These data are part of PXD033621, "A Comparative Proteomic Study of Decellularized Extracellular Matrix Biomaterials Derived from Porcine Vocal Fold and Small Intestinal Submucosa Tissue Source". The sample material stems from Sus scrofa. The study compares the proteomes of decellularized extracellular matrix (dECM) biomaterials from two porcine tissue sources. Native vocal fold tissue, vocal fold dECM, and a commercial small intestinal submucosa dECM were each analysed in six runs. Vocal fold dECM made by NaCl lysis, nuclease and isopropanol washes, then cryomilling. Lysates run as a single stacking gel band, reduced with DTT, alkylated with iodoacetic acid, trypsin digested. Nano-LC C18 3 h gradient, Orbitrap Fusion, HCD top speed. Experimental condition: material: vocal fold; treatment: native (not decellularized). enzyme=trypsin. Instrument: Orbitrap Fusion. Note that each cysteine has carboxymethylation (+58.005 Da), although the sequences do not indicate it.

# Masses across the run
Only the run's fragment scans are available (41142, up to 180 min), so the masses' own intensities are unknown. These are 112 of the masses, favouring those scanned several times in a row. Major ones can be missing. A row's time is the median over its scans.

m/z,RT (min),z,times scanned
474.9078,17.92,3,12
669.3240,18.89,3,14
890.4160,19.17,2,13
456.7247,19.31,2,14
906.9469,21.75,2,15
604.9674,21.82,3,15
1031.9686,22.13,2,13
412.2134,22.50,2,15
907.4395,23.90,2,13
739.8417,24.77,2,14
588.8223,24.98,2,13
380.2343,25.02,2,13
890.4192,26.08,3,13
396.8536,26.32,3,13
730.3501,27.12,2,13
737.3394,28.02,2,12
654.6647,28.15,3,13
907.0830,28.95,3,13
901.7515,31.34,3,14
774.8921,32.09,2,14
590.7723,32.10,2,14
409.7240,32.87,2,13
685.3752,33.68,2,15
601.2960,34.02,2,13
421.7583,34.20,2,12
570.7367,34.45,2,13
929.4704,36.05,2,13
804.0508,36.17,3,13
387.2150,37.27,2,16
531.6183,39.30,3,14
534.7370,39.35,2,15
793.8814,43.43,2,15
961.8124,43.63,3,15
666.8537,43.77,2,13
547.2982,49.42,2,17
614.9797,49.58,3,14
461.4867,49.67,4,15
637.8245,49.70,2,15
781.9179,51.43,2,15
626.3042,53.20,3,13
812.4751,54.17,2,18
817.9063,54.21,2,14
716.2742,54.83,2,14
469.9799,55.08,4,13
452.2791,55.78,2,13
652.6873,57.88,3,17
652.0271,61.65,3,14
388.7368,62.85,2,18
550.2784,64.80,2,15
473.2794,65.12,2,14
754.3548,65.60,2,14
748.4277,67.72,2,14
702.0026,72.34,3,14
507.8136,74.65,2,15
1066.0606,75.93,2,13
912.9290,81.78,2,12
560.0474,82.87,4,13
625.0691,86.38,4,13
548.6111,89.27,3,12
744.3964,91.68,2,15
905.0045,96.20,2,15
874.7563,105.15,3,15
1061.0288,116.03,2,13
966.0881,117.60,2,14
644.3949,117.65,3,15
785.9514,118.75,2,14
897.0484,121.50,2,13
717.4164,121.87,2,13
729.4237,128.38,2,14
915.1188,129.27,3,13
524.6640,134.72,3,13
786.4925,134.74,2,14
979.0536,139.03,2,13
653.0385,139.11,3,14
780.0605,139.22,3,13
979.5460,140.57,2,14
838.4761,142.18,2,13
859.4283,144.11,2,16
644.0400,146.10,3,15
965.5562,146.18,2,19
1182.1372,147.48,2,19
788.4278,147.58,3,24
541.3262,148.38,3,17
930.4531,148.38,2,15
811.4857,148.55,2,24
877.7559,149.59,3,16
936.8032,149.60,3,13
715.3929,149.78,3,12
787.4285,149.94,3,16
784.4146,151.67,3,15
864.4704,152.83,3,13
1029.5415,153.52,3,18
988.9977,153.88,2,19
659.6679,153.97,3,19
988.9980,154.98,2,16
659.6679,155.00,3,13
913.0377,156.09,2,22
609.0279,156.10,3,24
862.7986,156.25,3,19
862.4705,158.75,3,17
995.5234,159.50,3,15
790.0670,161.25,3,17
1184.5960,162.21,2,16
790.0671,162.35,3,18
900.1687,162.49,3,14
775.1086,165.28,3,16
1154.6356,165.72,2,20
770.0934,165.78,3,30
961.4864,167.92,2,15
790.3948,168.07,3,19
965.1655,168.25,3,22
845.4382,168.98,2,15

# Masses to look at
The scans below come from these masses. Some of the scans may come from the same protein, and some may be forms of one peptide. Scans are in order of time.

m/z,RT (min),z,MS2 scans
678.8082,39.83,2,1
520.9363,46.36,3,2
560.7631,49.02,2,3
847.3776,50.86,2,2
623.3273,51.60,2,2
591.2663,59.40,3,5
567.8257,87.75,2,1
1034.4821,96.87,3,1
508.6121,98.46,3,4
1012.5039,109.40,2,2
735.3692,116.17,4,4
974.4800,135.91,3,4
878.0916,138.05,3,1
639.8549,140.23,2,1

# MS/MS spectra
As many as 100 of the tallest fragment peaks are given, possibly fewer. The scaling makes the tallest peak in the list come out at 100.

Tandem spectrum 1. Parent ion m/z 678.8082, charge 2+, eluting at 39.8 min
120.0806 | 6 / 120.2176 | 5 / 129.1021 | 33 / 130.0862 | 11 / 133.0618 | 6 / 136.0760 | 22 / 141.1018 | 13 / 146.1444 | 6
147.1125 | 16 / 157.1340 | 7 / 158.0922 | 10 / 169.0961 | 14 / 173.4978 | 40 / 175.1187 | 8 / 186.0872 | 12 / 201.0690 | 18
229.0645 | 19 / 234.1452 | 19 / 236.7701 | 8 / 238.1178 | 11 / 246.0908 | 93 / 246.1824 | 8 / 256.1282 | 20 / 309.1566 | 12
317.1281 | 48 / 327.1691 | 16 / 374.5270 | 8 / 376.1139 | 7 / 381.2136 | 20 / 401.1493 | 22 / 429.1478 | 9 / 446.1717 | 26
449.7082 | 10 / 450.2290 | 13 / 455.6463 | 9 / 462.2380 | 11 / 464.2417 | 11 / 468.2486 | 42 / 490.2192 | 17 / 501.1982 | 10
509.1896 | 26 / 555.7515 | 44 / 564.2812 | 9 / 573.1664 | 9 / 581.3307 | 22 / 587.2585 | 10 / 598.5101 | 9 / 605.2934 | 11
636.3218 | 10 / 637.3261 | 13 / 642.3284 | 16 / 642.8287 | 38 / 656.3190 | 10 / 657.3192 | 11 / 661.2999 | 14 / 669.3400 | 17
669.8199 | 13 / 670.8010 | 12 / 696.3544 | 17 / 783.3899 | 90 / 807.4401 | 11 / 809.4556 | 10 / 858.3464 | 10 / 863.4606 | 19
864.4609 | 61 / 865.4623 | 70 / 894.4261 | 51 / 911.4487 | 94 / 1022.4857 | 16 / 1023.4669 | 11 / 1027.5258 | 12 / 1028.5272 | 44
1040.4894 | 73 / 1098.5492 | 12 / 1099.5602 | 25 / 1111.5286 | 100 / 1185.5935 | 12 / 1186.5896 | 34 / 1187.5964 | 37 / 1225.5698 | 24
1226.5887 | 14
Best candidate: MNAEQSDLSFSK (secure)
Matched peaks: 147.1125 is y1 | 234.1452 is y2 | 381.2136 is y3 | 468.2486 is y4 | 581.3307 is y5 | 696.3544 is y6 | 783.3899 is y7 | 911.4487 is y8 | 1040.4894 is y9 | 1111.5286 is y10 | 1225.5698 is y11 | 246.0908 is b2 | 317.1281 is b3 | 446.1717 is b4 | 129.1021 is y1-H2O | 130.0862 is y1-NH3 | 894.4261 is y8-NH3 | 1022.4857 is y9-H2O | 1023.4669 is y9-NH3 | 229.0645 is b2-NH3 | 429.1478 is b4-NH3 | 158.0922 is int(NA-CO) | 186.0872 is int(NA) | 120.0806 is F immonium

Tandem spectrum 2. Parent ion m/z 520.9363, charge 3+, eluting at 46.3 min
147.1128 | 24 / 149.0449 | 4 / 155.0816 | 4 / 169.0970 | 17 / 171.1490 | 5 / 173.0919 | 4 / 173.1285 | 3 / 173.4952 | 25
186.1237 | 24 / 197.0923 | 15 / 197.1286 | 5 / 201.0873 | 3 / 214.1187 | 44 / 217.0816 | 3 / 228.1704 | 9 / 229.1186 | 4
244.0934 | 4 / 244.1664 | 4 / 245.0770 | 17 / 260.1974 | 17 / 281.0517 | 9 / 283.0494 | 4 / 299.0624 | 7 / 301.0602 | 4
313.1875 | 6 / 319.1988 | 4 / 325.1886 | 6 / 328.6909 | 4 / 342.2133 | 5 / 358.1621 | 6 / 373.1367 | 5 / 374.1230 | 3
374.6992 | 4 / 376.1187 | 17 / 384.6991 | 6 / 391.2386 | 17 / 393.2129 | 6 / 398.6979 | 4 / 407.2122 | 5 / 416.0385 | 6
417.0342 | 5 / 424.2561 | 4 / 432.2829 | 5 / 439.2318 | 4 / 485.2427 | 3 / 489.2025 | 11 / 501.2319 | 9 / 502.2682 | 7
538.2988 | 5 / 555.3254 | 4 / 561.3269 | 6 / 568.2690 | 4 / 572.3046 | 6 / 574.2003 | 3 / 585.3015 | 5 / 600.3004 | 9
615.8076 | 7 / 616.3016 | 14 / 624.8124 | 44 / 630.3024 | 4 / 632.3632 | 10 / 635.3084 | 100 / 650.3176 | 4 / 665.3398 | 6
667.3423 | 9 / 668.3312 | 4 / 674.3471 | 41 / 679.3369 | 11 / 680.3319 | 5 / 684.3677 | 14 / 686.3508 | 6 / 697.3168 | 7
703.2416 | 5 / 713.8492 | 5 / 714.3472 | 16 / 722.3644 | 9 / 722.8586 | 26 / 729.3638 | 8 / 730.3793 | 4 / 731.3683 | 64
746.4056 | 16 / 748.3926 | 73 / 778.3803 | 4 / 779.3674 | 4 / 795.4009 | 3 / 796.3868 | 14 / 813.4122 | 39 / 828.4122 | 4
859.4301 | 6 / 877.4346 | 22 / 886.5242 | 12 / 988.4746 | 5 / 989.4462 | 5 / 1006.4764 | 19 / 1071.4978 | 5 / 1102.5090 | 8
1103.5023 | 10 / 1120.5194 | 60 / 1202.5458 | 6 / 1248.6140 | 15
Best candidate: VNVKNEEIDEMIK (secure)
Matched peaks: 147.1128 is y1 | 260.1974 is y2 | 391.2386 is y3 | 635.3084 is y5 | 748.3926 is y6 | 374.6992 is y6++ | 877.4346 is y7 | 1006.4764 is y8 | 1120.5194 is y9 | 1248.6140 is y10 | 624.8124 is y10++ | 674.3471 is y11++ | 731.3683 is y12++ | 214.1187 is b2 | 313.1875 is b3 | 555.3254 is b5 | 684.3677 is b6 | 813.4122 is b7 | 407.2122 is b7++ | 502.2682 is y4-H2O | 730.3793 is y6-H2O | 859.4301 is y7-H2O | 988.4746 is y8-H2O | 989.4462 is y8-NH3 | 1102.5090 is y9-H2O | 1103.5023 is y9-NH3 | 615.8076 is y10-H2O++ | 616.3016 is y10-NH3++ | 665.3398 is y11-H2O++ | 722.3644 is y12-H2O++ | 722.8586 is y12-NH3++ | 197.0923 is b2-NH3 | 424.2561 is b4-NH3 | 538.2988 is b5-NH3 | 667.3423 is b6-NH3 | 795.4009 is b7-H2O | 796.3868 is b7-NH3 | 398.6979 is b7-NH3++ | 186.1237 is a2 | 217.0816 is int(DE-CO) | 228.1704 is int(VK) | 229.1186 is int(ID) | 244.0934 is int(NE) | 245.0770 is int(DE) | 342.2133 is int(NVK) | 358.1621 is int(EID) | 373.1367 is int(NEE) | 376.1187 is int(DEM) | 489.2025 is int(IDEM) | 501.2319 is int(KNEE)
Likely co-fragmented peptide: AEDEEEINAELTAK (3+, m/z 521.25): 201.0873 is b2 | 319.1988 is y3 | 432.2829 is y4 | 561.3269 is y5 | 574.2003 is b5 | 632.3632 is y6 | 703.2416 is b6 | 746.4056 is y7

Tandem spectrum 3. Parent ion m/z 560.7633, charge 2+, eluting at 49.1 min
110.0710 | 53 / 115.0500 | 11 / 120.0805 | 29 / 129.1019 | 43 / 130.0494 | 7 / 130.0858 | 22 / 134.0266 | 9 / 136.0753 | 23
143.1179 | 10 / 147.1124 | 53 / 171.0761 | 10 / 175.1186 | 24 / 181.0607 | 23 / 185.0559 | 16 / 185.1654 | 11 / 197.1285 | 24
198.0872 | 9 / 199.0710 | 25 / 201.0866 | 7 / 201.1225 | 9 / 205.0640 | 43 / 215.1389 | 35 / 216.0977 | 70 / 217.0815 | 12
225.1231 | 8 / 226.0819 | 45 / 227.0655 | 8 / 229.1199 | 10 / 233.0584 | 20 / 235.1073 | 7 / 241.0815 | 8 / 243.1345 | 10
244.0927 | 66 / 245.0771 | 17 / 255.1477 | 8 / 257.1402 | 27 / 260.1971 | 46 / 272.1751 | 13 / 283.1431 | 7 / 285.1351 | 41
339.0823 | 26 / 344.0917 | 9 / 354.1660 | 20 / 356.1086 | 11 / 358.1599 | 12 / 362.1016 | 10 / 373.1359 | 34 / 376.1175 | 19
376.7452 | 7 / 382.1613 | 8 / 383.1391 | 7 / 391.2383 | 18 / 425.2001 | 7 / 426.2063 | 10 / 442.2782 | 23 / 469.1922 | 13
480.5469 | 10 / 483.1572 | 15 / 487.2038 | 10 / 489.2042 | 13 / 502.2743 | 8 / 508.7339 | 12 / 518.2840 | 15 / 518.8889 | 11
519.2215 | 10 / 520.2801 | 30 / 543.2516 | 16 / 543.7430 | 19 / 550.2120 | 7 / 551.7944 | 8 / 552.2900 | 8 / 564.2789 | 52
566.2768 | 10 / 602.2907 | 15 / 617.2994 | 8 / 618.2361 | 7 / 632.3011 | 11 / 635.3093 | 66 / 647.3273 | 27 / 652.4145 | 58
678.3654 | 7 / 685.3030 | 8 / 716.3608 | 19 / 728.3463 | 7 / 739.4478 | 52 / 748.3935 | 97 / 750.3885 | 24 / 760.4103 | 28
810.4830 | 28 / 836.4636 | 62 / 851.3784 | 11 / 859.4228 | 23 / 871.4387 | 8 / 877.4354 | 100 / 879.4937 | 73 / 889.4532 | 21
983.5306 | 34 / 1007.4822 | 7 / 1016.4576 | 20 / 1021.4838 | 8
Against scan 2, this peptide measures about 440.28 Da lighter. Recurring here: scan 2's y1, y2, y3, y5, y6 and y7. Moved by the same mass: scan 2's b6 to 244.0927 (b2 here), b7 to 373.1359 (b3 here).
Best candidate: NEEIDEMIK (secure)
Matched peaks: 147.1124 is y1 | 260.1971 is y2 | 391.2383 is y3 | 520.2801 is y4 | 635.3093 is y5 | 748.3935 is y6 | 877.4354 is y7 | 244.0927 is b2 | 373.1359 is b3 | 129.1019 is y1-H2O | 130.0858 is y1-NH3 | 502.2743 is y4-H2O | 617.2994 is y5-H2O | 859.4228 is y7-H2O | 226.0819 is b2-H2O | 227.0655 is b2-NH3 | 356.1086 is b3-NH3 | 469.1922 is b4-NH3 | 216.0977 is a2 | 358.1599 is int(EID) | 376.1175 is int(DEM) | 487.2038 is int(EEID) | 489.2042 is int(IDEM)

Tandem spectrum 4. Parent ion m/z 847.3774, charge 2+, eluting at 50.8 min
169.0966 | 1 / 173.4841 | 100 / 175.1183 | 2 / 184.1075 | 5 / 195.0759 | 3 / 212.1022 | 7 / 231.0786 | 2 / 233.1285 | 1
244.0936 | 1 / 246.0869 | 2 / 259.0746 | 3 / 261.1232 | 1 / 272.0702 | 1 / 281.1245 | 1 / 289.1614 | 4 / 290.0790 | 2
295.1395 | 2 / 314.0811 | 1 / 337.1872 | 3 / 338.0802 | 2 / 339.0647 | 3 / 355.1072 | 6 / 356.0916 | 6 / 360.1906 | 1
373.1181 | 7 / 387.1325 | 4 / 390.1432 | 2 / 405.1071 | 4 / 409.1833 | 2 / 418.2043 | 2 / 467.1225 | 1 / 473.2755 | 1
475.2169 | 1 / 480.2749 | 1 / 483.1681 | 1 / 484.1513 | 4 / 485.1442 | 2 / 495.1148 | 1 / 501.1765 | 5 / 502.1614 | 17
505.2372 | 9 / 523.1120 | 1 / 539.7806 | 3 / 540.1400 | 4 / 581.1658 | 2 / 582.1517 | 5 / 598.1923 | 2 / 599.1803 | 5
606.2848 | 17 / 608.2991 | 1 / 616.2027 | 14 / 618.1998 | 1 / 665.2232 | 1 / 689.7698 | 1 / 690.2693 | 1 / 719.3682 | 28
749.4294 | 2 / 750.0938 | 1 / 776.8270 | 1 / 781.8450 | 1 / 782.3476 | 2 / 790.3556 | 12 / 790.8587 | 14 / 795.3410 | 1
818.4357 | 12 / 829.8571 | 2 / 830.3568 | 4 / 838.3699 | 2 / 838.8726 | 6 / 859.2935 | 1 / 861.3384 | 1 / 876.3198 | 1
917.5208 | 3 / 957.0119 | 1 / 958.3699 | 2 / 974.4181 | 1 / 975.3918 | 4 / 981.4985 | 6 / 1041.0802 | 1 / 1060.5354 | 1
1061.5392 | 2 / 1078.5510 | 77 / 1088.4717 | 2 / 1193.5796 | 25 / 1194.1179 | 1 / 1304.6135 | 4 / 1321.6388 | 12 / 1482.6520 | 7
Best candidate: NPCQDPYVLTSENR (secure)
Matched peaks: 175.1183 is y1 | 289.1614 is y2 | 418.2043 is y3 | 505.2372 is y4 | 606.2848 is y5 | 719.3682 is y6 | 818.4357 is y7 | 981.4985 is y8 | 1078.5510 is y9 | 539.7806 is y9++ | 1193.5796 is y10 | 1321.6388 is y11 | 1482.6520 is y12 | 790.3556 is y13++ | 212.1022 is b2 | 373.1181 is b3 | 501.1765 is b4 | 616.2027 is b5 | 876.3198 is b7 | 975.3918 is b8 | 1088.4717 is b9 | 1060.5354 is y9-H2O | 1304.6135 is y11-NH3 | 781.8450 is y13-NH3++ | 195.0759 is b2-NH3 | 355.1072 is b3-H2O | 356.0916 is b3-NH3 | 483.1681 is b4-H2O | 484.1513 is b4-NH3 | 598.1923 is b5-H2O | 599.1803 is b5-NH3 | 859.2935 is b7-NH3 | 958.3699 is b8-NH3 | 184.1075 is a2 | 838.3699 is parent-H2O++ | 838.8726 is parent-NH3++ | 231.0786 is int(PC-CO) | 233.1285 is int(PY-CO) | 244.0936 is int(QD) | 259.0746 is int(PC) | 261.1232 is int(PY) | 290.0790 is int(CQ) | 360.1906 is int(PYV) | 387.1325 is int(PCQ) | 405.1071 is int(CQD) | 473.2755 is int(PYVL) | 475.2169 is int(DPYV) | 502.1614 is int(PCQD) | 782.3476 is y13-NH3++ 13C | 790.8587 is y13++ 13C | 1061.5392 is y9-H2O 13C

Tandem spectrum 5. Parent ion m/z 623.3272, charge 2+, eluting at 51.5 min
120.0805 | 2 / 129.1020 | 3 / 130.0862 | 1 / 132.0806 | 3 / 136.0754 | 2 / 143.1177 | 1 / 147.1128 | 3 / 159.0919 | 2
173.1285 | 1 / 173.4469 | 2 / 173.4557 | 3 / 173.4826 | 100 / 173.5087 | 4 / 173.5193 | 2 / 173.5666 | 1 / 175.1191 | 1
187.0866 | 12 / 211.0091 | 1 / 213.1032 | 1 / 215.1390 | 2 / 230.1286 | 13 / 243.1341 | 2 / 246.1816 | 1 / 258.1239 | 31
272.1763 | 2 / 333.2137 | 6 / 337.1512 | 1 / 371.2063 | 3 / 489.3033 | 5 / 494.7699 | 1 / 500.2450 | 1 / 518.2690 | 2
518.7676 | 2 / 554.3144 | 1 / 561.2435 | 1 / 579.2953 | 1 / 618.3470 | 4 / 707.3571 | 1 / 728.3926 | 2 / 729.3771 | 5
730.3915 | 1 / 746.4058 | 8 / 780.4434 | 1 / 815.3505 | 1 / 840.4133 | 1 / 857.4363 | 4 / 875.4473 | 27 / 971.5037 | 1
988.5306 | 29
Best candidate: AWIEQEGVSVK (secure)
Matched peaks: 147.1128 is y1 | 246.1816 is y2 | 333.2137 is y3 | 489.3033 is y5 | 618.3470 is y6 | 746.4058 is y7 | 875.4473 is y8 | 988.5306 is y9 | 494.7699 is y9++ | 258.1239 is b2 | 371.2063 is b3 | 129.1020 is y1-H2O | 130.0862 is y1-NH3 | 728.3926 is y7-H2O | 729.3771 is y7-NH3 | 857.4363 is y8-H2O | 971.5037 is y9-NH3 | 579.2953 is y10-NH3++ | 230.1286 is a2 | 215.1390 is int(IE-CO) | 243.1341 is int(IE) | 159.0919 is W immonium

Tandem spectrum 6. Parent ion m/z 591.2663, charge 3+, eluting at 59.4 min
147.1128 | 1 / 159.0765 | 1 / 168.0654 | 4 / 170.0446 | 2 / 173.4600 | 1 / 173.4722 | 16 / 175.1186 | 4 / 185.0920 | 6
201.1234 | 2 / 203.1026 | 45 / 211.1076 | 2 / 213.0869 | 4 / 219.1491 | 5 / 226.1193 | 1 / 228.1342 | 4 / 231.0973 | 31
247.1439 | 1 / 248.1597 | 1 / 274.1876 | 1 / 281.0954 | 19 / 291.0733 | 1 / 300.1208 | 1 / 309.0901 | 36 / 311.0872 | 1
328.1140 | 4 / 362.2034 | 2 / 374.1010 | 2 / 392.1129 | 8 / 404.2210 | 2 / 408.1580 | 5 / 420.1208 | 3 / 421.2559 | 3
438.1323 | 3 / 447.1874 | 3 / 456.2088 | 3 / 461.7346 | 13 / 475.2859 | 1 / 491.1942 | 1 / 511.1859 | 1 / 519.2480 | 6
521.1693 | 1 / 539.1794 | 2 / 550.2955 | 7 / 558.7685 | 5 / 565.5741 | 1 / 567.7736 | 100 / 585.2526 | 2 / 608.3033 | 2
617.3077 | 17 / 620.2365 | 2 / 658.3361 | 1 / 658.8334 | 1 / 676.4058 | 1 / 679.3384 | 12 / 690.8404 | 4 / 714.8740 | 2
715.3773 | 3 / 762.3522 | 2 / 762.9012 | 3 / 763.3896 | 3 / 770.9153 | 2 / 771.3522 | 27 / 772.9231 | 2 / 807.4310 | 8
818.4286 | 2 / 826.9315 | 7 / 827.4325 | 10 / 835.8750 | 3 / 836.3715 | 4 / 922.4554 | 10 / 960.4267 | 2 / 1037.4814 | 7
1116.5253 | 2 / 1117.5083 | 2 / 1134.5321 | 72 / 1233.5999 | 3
Best candidate: TECFVPDDKEEFVR (secure)
Matched peaks: 175.1186 is y1 | 274.1876 is y2 | 421.2559 is y3 | 550.2955 is y4 | 679.3384 is y5 | 807.4310 is y6 | 404.2210 is y6++ | 922.4554 is y7 | 461.7346 is y7++ | 1037.4814 is y8 | 519.2480 is y8++ | 1134.5321 is y9 | 567.7736 is y9++ | 1233.5999 is y10 | 617.3077 is y10++ | 690.8404 is y11++ | 771.3522 is y12++ | 835.8750 is y13++ | 231.0973 is b2 | 392.1129 is b3 | 539.1794 is b4 | 1116.5253 is y9-H2O | 1117.5083 is y9-NH3 | 558.7685 is y9-H2O++ | 608.3033 is y10-H2O++ | 762.3522 is y12-H2O++ | 213.0869 is b2-H2O | 374.1010 is b3-H2O | 521.1693 is b4-H2O | 620.2365 is b5-H2O | 203.1026 is a2 | 511.1859 is a4 | 585.2526 is parent-H2O+++ | 219.1491 is int(FV-CO) | 247.1439 is int(FV) | 281.0954 is int(CF-CO) | 309.0901 is int(CF) | 328.1140 is int(PDD) | 408.1580 is int(CFV) | 420.1208 is int(ECF-H2O) | 438.1323 is int(ECF) | 456.2088 is int(PDDK) | 836.3715 is y13++ 13C

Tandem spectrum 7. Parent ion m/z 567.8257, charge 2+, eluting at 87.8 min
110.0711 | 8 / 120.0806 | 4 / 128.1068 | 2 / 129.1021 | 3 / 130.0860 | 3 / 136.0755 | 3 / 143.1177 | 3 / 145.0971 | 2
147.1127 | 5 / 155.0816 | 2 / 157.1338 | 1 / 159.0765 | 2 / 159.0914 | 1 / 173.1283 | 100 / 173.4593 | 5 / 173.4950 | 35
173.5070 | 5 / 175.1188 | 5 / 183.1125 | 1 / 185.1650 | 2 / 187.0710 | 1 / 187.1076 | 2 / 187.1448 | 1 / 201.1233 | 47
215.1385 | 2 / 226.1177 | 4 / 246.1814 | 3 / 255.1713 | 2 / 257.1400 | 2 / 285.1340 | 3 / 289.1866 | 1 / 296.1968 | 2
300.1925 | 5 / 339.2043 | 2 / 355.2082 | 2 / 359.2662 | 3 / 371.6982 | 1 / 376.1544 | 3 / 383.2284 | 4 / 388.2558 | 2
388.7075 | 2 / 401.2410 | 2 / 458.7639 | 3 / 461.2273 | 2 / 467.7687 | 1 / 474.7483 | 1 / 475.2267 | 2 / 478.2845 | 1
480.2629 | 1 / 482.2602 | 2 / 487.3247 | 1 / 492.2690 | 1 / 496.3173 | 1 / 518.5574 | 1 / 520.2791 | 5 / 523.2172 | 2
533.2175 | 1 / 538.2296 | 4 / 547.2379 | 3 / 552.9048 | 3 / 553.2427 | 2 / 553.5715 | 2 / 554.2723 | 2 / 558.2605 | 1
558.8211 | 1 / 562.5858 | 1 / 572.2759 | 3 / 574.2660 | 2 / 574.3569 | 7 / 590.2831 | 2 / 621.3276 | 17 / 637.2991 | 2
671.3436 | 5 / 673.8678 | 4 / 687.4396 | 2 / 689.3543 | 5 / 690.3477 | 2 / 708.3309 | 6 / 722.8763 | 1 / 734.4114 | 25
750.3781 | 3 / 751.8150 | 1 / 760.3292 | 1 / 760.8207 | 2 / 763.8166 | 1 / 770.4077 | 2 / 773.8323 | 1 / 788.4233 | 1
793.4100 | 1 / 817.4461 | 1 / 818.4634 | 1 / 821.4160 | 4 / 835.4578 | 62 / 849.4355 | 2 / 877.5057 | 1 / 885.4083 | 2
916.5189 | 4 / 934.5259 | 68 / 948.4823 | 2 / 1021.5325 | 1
Best candidate: SIVTLTCLVK (secure)
Matched peaks: 147.1127 is y1 | 246.1814 is y2 | 359.2662 is y3 | 520.2791 is y4 | 621.3276 is y5 | 734.4114 is y6 | 835.4578 is y7 | 934.5259 is y8 | 467.7687 is y8++ | 201.1233 is b2 | 300.1925 is b3 | 401.2410 is b4 | 129.1021 is y1-H2O | 130.0860 is y1-NH3 | 817.4461 is y7-H2O | 916.5189 is y8-H2O | 458.7639 is y8-H2O++ | 183.1125 is b2-H2O | 383.2284 is b4-H2O | 496.3173 is b5-H2O | 173.1283 is a2 | 558.8211 is parent-H2O++ | 187.1448 is int(TL-CO) | 215.1385 is int(TL) | 376.1544 is int(LTC)

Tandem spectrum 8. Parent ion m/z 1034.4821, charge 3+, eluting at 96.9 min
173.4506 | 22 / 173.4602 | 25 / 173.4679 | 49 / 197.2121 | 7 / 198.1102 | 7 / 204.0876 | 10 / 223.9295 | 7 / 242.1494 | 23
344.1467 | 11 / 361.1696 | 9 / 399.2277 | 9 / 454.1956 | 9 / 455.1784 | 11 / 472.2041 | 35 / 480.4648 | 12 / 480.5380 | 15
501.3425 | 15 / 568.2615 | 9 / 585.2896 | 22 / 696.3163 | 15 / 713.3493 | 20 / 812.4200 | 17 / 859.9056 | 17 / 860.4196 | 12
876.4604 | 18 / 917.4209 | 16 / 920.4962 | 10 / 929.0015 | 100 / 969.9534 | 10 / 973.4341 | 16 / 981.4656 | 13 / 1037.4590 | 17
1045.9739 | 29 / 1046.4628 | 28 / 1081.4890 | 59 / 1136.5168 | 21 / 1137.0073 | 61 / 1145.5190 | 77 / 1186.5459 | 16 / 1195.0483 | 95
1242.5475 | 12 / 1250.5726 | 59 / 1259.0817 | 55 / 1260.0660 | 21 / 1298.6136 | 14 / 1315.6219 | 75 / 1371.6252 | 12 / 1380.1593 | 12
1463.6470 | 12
Best candidate: N(deam)DLQLQVQAEQDNLNDAEERCDQLIK (probable)
Matched peaks: 501.3425 is y4 | 859.9056 is y14++ | 917.4209 is y15++ | 1045.9739 is y17++ | 1081.4890 is y18++ | 1145.5190 is y19++ | 1195.0483 is y20++ | 1259.0817 is y21++ | 1315.6219 is y22++ | 344.1467 is b3 | 472.2041 is b4 | 585.2896 is b5 | 713.3493 is b6 | 812.4200 is b7 | 1037.4590 is y17-NH3++ | 1136.5168 is y19-H2O++ | 1137.0073 is y19-NH3++ | 1186.5459 is y20-NH3++ | 1250.5726 is y21-NH3++ | 454.1956 is b4-H2O | 455.1784 is b4-NH3 | 568.2615 is b5-NH3 | 696.3163 is b6-NH3 | 242.1494 is int(LQ)

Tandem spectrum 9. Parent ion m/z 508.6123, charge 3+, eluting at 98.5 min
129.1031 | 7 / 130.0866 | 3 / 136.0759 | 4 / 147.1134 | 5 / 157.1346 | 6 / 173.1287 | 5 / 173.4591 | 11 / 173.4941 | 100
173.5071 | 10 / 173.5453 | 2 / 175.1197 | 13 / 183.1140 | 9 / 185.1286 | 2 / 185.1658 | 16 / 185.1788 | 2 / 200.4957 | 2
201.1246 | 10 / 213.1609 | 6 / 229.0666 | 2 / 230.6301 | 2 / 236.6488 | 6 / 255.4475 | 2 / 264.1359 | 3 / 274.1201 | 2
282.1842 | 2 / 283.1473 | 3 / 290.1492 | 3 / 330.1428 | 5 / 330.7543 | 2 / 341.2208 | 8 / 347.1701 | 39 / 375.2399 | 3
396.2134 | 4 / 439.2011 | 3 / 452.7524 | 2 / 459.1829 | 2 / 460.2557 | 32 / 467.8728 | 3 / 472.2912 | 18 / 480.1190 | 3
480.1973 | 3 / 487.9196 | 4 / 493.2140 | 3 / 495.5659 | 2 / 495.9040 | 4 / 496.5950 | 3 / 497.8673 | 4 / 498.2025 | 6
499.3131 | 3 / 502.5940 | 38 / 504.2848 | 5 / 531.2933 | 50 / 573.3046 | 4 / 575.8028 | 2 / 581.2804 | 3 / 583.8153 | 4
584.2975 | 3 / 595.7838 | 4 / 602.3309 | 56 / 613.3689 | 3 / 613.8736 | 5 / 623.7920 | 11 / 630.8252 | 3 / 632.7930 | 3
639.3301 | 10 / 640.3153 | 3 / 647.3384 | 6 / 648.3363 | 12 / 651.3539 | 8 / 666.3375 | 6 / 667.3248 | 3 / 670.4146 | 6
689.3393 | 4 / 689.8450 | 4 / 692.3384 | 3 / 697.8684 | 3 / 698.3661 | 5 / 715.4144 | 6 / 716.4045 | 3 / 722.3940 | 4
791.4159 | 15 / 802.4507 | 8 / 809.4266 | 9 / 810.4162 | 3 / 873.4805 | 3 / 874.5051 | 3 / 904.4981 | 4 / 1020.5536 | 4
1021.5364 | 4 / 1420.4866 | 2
Best candidate: VIQYFASIAAIGDR (secure)
Matched peaks: 175.1197 is y1 | 290.1492 is y2 | 347.1701 is y3 | 460.2557 is y4 | 230.6301 is y4++ | 531.2933 is y5 | 602.3309 is y6 | 715.4144 is y7 | 802.4507 is y8 | 873.4805 is y9 | 1020.5536 is y10 | 213.1609 is b2 | 341.2208 is b3 | 504.2848 is b4 | 651.3539 is b5 | 722.3940 is b6 | 809.4266 is b7 | 330.1428 is y3-NH3 | 647.3384 is y12-H2O++ | 791.4159 is b7-H2O | 904.4981 is b8-H2O | 185.1658 is a2 | 157.1346 is int(IA-CO) | 173.1287 is int(SI-CO) | 183.1140 is int(SI-H2O) | 185.1286 is int(IA) | 201.1246 is int(SI) | 439.2011 is int(QYF) | 136.0759 is Y immonium

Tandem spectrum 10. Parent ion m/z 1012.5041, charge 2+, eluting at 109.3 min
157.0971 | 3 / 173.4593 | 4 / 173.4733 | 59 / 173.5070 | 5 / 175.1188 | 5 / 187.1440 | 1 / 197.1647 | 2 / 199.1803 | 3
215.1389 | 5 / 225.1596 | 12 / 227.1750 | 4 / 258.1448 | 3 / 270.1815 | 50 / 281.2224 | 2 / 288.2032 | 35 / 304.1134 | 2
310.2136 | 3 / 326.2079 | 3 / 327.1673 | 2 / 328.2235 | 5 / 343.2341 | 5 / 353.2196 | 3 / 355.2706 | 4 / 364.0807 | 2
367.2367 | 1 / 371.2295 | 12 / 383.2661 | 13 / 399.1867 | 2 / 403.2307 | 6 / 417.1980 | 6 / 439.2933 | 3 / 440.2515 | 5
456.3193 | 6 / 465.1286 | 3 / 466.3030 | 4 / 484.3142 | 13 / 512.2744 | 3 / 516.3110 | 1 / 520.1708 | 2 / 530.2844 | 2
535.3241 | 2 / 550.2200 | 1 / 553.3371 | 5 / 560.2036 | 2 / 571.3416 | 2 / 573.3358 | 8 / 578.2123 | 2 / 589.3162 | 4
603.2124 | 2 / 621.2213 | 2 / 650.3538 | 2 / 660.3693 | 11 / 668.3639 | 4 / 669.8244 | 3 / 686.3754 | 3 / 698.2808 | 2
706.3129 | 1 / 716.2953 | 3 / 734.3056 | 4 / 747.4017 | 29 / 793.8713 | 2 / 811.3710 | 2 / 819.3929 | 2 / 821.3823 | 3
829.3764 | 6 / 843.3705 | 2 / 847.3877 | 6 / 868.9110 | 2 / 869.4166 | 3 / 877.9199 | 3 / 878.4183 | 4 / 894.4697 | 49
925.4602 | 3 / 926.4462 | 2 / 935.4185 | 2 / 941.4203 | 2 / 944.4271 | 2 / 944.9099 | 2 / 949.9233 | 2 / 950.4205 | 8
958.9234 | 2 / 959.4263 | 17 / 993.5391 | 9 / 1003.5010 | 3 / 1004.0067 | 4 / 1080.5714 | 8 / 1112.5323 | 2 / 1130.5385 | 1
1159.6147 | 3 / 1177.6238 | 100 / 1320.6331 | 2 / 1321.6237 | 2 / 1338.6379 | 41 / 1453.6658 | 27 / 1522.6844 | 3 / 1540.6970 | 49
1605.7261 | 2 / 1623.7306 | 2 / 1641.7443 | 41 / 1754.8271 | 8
Best candidate: GVILTSDCPSVFSSGLDLR (secure)
Matched peaks: 175.1188 is y1 | 288.2032 is y2 | 403.2307 is y3 | 516.3110 is y4 | 573.3358 is y5 | 660.3693 is y6 | 747.4017 is y7 | 894.4697 is y8 | 993.5391 is y9 | 1080.5714 is y10 | 1177.6238 is y11 | 589.3162 is y11++ | 1338.6379 is y12 | 669.8244 is y12++ | 1453.6658 is y13 | 1540.6970 is y14 | 1641.7443 is y15 | 821.3823 is y15++ | 1754.8271 is y16 | 877.9199 is y16++ | 157.0971 is b2 | 270.1815 is b3 | 383.2661 is b4 | 484.3142 is b5 | 571.3416 is b6 | 686.3754 is b7 | 847.3877 is b8 | 1130.5385 is b11 | 1159.6147 is y11-H2O | 1320.6331 is y12-H2O | 1321.6237 is y12-NH3 | 1522.6844 is y14-H2O | 1623.7306 is y15-H2O | 868.9110 is y16-H2O++ | 925.4602 is y17-H2O++ | 466.3030 is b5-H2O | 553.3371 is b6-H2O | 668.3639 is b7-H2O | 829.3764 is b8-H2O | 1112.5323 is b11-H2O | 355.2706 is a4 | 456.3193 is a5 | 819.3929 is a8 | 1003.5010 is parent-H2O++ | 187.1440 is int(LT-CO) | 199.1803 is int(IL-CO) | 215.1389 is int(LT) | 227.1750 is int(IL) | 258.1448 is int(SGL) | 304.1134 is int(TSD) | 310.2136 is int(ILT-H2O) | 328.2235 is int(ILT) | 364.0807 is int(SDC) | 417.1980 is int(LTSD) | 465.1286 is int(TSDC) | 869.4166 is y16-H2O++ 13C | 878.4183 is y16++ 13C | 1004.0067 is parent-H2O++ 13C

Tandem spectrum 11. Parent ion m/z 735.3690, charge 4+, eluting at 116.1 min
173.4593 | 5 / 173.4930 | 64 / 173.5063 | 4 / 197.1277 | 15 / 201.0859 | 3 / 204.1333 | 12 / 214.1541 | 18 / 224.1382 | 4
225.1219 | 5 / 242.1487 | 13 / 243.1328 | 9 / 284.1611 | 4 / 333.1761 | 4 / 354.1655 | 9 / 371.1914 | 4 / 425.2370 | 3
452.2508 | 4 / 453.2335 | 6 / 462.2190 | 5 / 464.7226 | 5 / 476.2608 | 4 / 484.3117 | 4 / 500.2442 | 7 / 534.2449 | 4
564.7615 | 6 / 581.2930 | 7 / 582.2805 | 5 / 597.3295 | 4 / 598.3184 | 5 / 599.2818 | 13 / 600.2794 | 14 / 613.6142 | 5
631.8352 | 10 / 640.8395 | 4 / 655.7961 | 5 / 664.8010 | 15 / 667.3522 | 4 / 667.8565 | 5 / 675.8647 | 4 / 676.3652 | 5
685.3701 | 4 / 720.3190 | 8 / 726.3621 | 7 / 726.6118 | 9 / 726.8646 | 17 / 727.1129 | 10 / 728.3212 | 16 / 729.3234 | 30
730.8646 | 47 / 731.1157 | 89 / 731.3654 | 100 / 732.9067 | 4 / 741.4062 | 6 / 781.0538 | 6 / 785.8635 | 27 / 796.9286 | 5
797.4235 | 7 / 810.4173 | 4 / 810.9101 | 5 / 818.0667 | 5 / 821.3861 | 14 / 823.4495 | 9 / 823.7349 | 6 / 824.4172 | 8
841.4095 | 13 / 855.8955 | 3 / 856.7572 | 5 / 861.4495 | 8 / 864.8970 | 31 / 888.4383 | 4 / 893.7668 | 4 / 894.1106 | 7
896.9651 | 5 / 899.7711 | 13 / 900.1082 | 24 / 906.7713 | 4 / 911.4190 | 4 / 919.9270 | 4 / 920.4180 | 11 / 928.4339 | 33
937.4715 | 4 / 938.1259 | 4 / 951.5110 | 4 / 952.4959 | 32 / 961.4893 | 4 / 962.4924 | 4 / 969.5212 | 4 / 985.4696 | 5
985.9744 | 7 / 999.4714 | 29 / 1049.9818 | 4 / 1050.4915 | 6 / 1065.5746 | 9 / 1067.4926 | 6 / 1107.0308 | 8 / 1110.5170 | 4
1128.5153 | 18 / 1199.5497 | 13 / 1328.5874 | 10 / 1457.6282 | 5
Best candidate: QLEVEKLELQSALEEAEASLEHEEGK (secure)
Matched peaks: 204.1333 is y2 | 333.1761 is y3 | 462.2190 is y4 | 599.2818 is y5 | 728.3212 is y6 | 841.4095 is y7 | 928.4339 is y8 | 464.7226 is y8++ | 999.4714 is y9 | 500.2442 is y9++ | 1128.5153 is y10 | 564.7615 is y10++ | 1199.5497 is y11 | 600.2794 is y11++ | 1328.5874 is y12 | 664.8010 is y12++ | 1457.6282 is y13 | 729.3234 is y13++ | 785.8635 is y14++ | 821.3861 is y15++ | 864.8970 is y16++ | 985.4696 is y18++ | 1049.9818 is y19++ | 823.7349 is y22+++ | 856.7572 is y23+++ | 899.7711 is y24+++ | 937.4715 is y25+++ | 242.1487 is b2 | 371.1914 is b3 | 969.5212 is b8 | 741.4062 is b13++ | 911.4190 is y8-NH3 | 1110.5170 is y10-H2O | 655.7961 is y12-H2O++ | 720.3190 is y13-H2O++ | 855.8955 is y16-H2O++ | 919.9270 is y17-H2O++ | 920.4180 is y17-NH3++ | 224.1382 is b2-H2O | 225.1219 is b2-NH3 | 354.1655 is b3-NH3 | 452.2508 is b4-H2O | 453.2335 is b4-NH3 | 581.2930 is b5-H2O | 582.2805 is b5-NH3 | 823.4495 is b7-NH3 | 951.5110 is b8-H2O | 952.4959 is b8-NH3 | 476.2608 is b8-H2O++ | 1065.5746 is b9-NH3 | 597.3295 is b10-NH3++ | 640.8395 is b11-NH3++ | 675.8647 is b12-H2O++ | 676.3652 is b12-NH3++ | 732.9067 is b13-NH3++ | 796.9286 is b14-H2O++ | 797.4235 is b14-NH3++ | 861.4495 is b15-H2O++ | 896.9651 is b16-H2O++ | 961.4893 is b17-H2O++ | 214.1541 is a2 | 730.8646 is parent-H2O++++ | 731.1157 is parent-NH3++++ | 201.0859 is int(EA) | 243.1328 is int(LE) | 484.3117 is int(KLEL) | 731.3654 is parent-NH3++++ 13C | 900.1082 is y24+++ 13C | 985.9744 is y18++ 13C | 1050.4915 is y19++ 13C

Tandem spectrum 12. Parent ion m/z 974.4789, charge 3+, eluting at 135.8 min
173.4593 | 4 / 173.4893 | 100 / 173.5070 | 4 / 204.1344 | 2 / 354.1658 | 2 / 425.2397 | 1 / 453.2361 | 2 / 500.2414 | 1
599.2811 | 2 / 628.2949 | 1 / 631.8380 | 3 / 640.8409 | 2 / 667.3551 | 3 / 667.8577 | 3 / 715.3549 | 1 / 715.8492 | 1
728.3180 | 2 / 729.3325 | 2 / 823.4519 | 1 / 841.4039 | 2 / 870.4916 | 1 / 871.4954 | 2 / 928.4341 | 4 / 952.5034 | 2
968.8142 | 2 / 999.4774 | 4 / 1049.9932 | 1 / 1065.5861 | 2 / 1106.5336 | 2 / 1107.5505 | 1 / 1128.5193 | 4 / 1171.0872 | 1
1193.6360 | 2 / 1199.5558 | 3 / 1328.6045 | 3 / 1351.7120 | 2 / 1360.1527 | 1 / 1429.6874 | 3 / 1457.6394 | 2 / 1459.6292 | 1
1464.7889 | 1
Compared with scan 11, the neutral mass is about 17.03 Da lighter. The peaks in common include scan 11's y9, y9++, y10, y11, y12, y13, y13++ and y19++. Shifted by that mass: that scan's b3 to 354.1658, b8 to 952.5034.
Best candidate: (pyro)-QLEVEKLELQSALEEAEASLEHEEGK (secure)
Matched peaks: 204.1344 is y2 | 599.2811 is y5 | 728.3180 is y6 | 841.4039 is y7 | 928.4341 is y8 | 999.4774 is y9 | 500.2414 is y9++ | 1128.5193 is y10 | 1199.5558 is y11 | 1328.6045 is y12 | 1457.6394 is y13 | 729.3325 is y13++ | 1049.9932 is y19++ | 1106.5336 is y20++ | 354.1658 is b3 | 453.2361 is b4 | 823.4519 is b7 | 952.5034 is b8 | 1065.5861 is b9 | 1193.6360 is b10 | 640.8409 is b11++ | 1351.7120 is b12 | 1464.7889 is b13 | 631.8380 is b11-H2O++ | 667.3551 is b12-H2O++ | 425.2397 is a4 | 968.8142 is parent-NH3+++ | 667.8577 is b12-H2O++ 13C

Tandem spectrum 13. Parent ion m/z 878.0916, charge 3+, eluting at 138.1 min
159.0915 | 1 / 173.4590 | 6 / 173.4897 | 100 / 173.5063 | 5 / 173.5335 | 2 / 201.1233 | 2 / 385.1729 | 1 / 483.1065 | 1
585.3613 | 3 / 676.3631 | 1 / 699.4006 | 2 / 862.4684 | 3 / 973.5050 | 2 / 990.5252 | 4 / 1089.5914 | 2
Best candidate: DLPTADLMQEWGDAVQYNPDIIK (uncertain)
Matched peaks: 585.3613 is y5 | 699.4006 is y6 | 862.4684 is y7 | 990.5252 is y8 | 1089.5914 is y9 | 973.5050 is y8-NH3 | 201.1233 is a2 | 159.0915 is W immonium

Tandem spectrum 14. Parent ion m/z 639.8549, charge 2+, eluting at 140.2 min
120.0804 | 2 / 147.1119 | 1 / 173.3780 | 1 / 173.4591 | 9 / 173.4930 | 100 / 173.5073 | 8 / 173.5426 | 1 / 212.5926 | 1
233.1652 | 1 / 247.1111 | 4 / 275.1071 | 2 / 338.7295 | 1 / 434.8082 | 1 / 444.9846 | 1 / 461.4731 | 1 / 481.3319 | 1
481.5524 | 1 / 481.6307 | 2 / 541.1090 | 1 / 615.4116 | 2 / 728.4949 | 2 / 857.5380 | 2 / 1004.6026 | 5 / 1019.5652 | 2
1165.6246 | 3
Best candidate: ICFELLELLK (probable)
Matched peaks: 147.1119 is y1 | 615.4116 is y5 | 728.4949 is y6 | 857.5380 is y7 | 1004.6026 is y8 | 1165.6246 is y9 | 275.1071 is b2 | 247.1111 is a2 | 120.0804 is F immonium

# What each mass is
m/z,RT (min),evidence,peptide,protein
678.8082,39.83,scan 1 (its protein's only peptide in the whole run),MNAEQSDLSFSK,B2M (rests on one peptide)
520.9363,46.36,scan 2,VNVKNEEIDEMIK,MYL2
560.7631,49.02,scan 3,NEEIDEMIK,MYL2
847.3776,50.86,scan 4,NPCQDPYVLTSENR,EFEMP1
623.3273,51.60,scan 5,AWIEQEGVSVK,a variant or close relative of ANXA8
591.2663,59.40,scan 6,TECFVPDDKEEFVR,Myosin-6 (A0A8D1Y1Z4)
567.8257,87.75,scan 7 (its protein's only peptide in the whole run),SIVTLTCLVK,IGHG5-1 (rests on one peptide)
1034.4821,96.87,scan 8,N(deam)DLQLQVQAEQDNLNDAEERCDQLIK,Myosin-6 (A0A8D1Y1Z4)
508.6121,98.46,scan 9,VIQYFASIAAIGDR,Myosin-6 (A0A8D1Y1Z4)
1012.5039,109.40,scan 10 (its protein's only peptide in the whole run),GVILTSDCPSVFSSGLDLR,ECI1 (rests on one peptide)
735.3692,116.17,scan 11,QLEVEKLELQSALEEAEASLEHEEGK,Myosin-6 (A0A8D1Y1Z4)
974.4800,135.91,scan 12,(pyro)-QLEVEKLELQSALEEAEASLEHEEGK,Myosin-6 (A0A8D1Y1Z4)
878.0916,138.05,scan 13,DLPTADLMQEWGDAVQYNPDIIK (uncertain),"C8B, if the peptide is right"
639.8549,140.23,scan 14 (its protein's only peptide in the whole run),ICFELLELLK,SF3B1 (rests on one peptide)

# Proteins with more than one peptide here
- Scans 2 and 3: 2 peptides of MYL2 (MYL2, Q8MHY0). These scans cover residues 59-71 of its 166 residues.
- Scans 6, 8, 9, 11 and 12: 4 peptides of Myosin-6 (LOC100736765, A0A8D1Y1Z4). These scans cover residues 35-48, 191-204, 887-912 and 1534-1559 of its 1998 residues.